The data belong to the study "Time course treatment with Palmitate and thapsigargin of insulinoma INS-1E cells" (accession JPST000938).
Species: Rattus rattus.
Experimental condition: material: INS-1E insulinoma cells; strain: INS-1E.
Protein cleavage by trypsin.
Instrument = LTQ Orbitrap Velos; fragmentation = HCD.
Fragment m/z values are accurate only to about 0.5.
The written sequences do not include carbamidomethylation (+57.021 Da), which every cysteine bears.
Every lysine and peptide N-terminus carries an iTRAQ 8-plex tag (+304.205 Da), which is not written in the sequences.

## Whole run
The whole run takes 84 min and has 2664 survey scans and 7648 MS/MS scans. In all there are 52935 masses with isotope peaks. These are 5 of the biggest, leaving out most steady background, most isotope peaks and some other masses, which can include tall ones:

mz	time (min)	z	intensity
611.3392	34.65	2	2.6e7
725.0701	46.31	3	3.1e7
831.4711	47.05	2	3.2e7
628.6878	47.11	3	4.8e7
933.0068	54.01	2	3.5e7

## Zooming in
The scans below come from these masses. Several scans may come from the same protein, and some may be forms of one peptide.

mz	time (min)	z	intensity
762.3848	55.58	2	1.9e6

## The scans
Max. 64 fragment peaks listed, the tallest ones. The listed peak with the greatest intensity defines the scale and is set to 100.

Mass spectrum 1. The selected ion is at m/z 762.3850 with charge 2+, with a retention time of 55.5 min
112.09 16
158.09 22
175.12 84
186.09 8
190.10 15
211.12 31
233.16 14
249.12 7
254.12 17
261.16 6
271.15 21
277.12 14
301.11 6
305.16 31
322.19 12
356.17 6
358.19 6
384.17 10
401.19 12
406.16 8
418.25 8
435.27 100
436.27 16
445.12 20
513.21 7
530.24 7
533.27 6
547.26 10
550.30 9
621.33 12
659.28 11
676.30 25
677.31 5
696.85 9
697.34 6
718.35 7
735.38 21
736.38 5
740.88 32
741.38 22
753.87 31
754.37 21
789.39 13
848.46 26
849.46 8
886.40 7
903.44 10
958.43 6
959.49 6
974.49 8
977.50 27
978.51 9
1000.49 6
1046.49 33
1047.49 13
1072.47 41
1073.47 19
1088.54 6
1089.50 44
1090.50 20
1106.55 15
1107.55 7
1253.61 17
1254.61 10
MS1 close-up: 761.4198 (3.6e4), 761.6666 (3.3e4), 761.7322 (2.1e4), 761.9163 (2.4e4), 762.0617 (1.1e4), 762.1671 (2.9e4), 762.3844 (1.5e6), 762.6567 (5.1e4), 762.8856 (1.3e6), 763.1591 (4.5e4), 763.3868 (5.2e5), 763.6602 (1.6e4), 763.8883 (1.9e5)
Best candidate: LEYYTDIM(ox)R (prob. 0.65)
Assigned peaks: y3 at 435.27, y1 at 175.12, b6 at 1089.50, y2-NH3 at 305.16, prec-H2O 2+ at 753.87, y7 at 977.50, y1-NH3 at 158.09, b6 iso1 at 1090.50, y3 iso1 at 436.27, y8 at 1106.55, y2 at 322.19, b2 at 547.26, y4 at 550.30, y7 iso1 at 978.51, b5 at 974.49, y8 iso1 at 1107.55, y8-H2O at 1088.54, y7-H2O at 959.49, y4-NH3 at 533.27

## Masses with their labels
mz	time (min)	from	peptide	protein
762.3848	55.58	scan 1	LEYYTDIM(ox)R (uncertain)	Plxnb2, if the peptide is right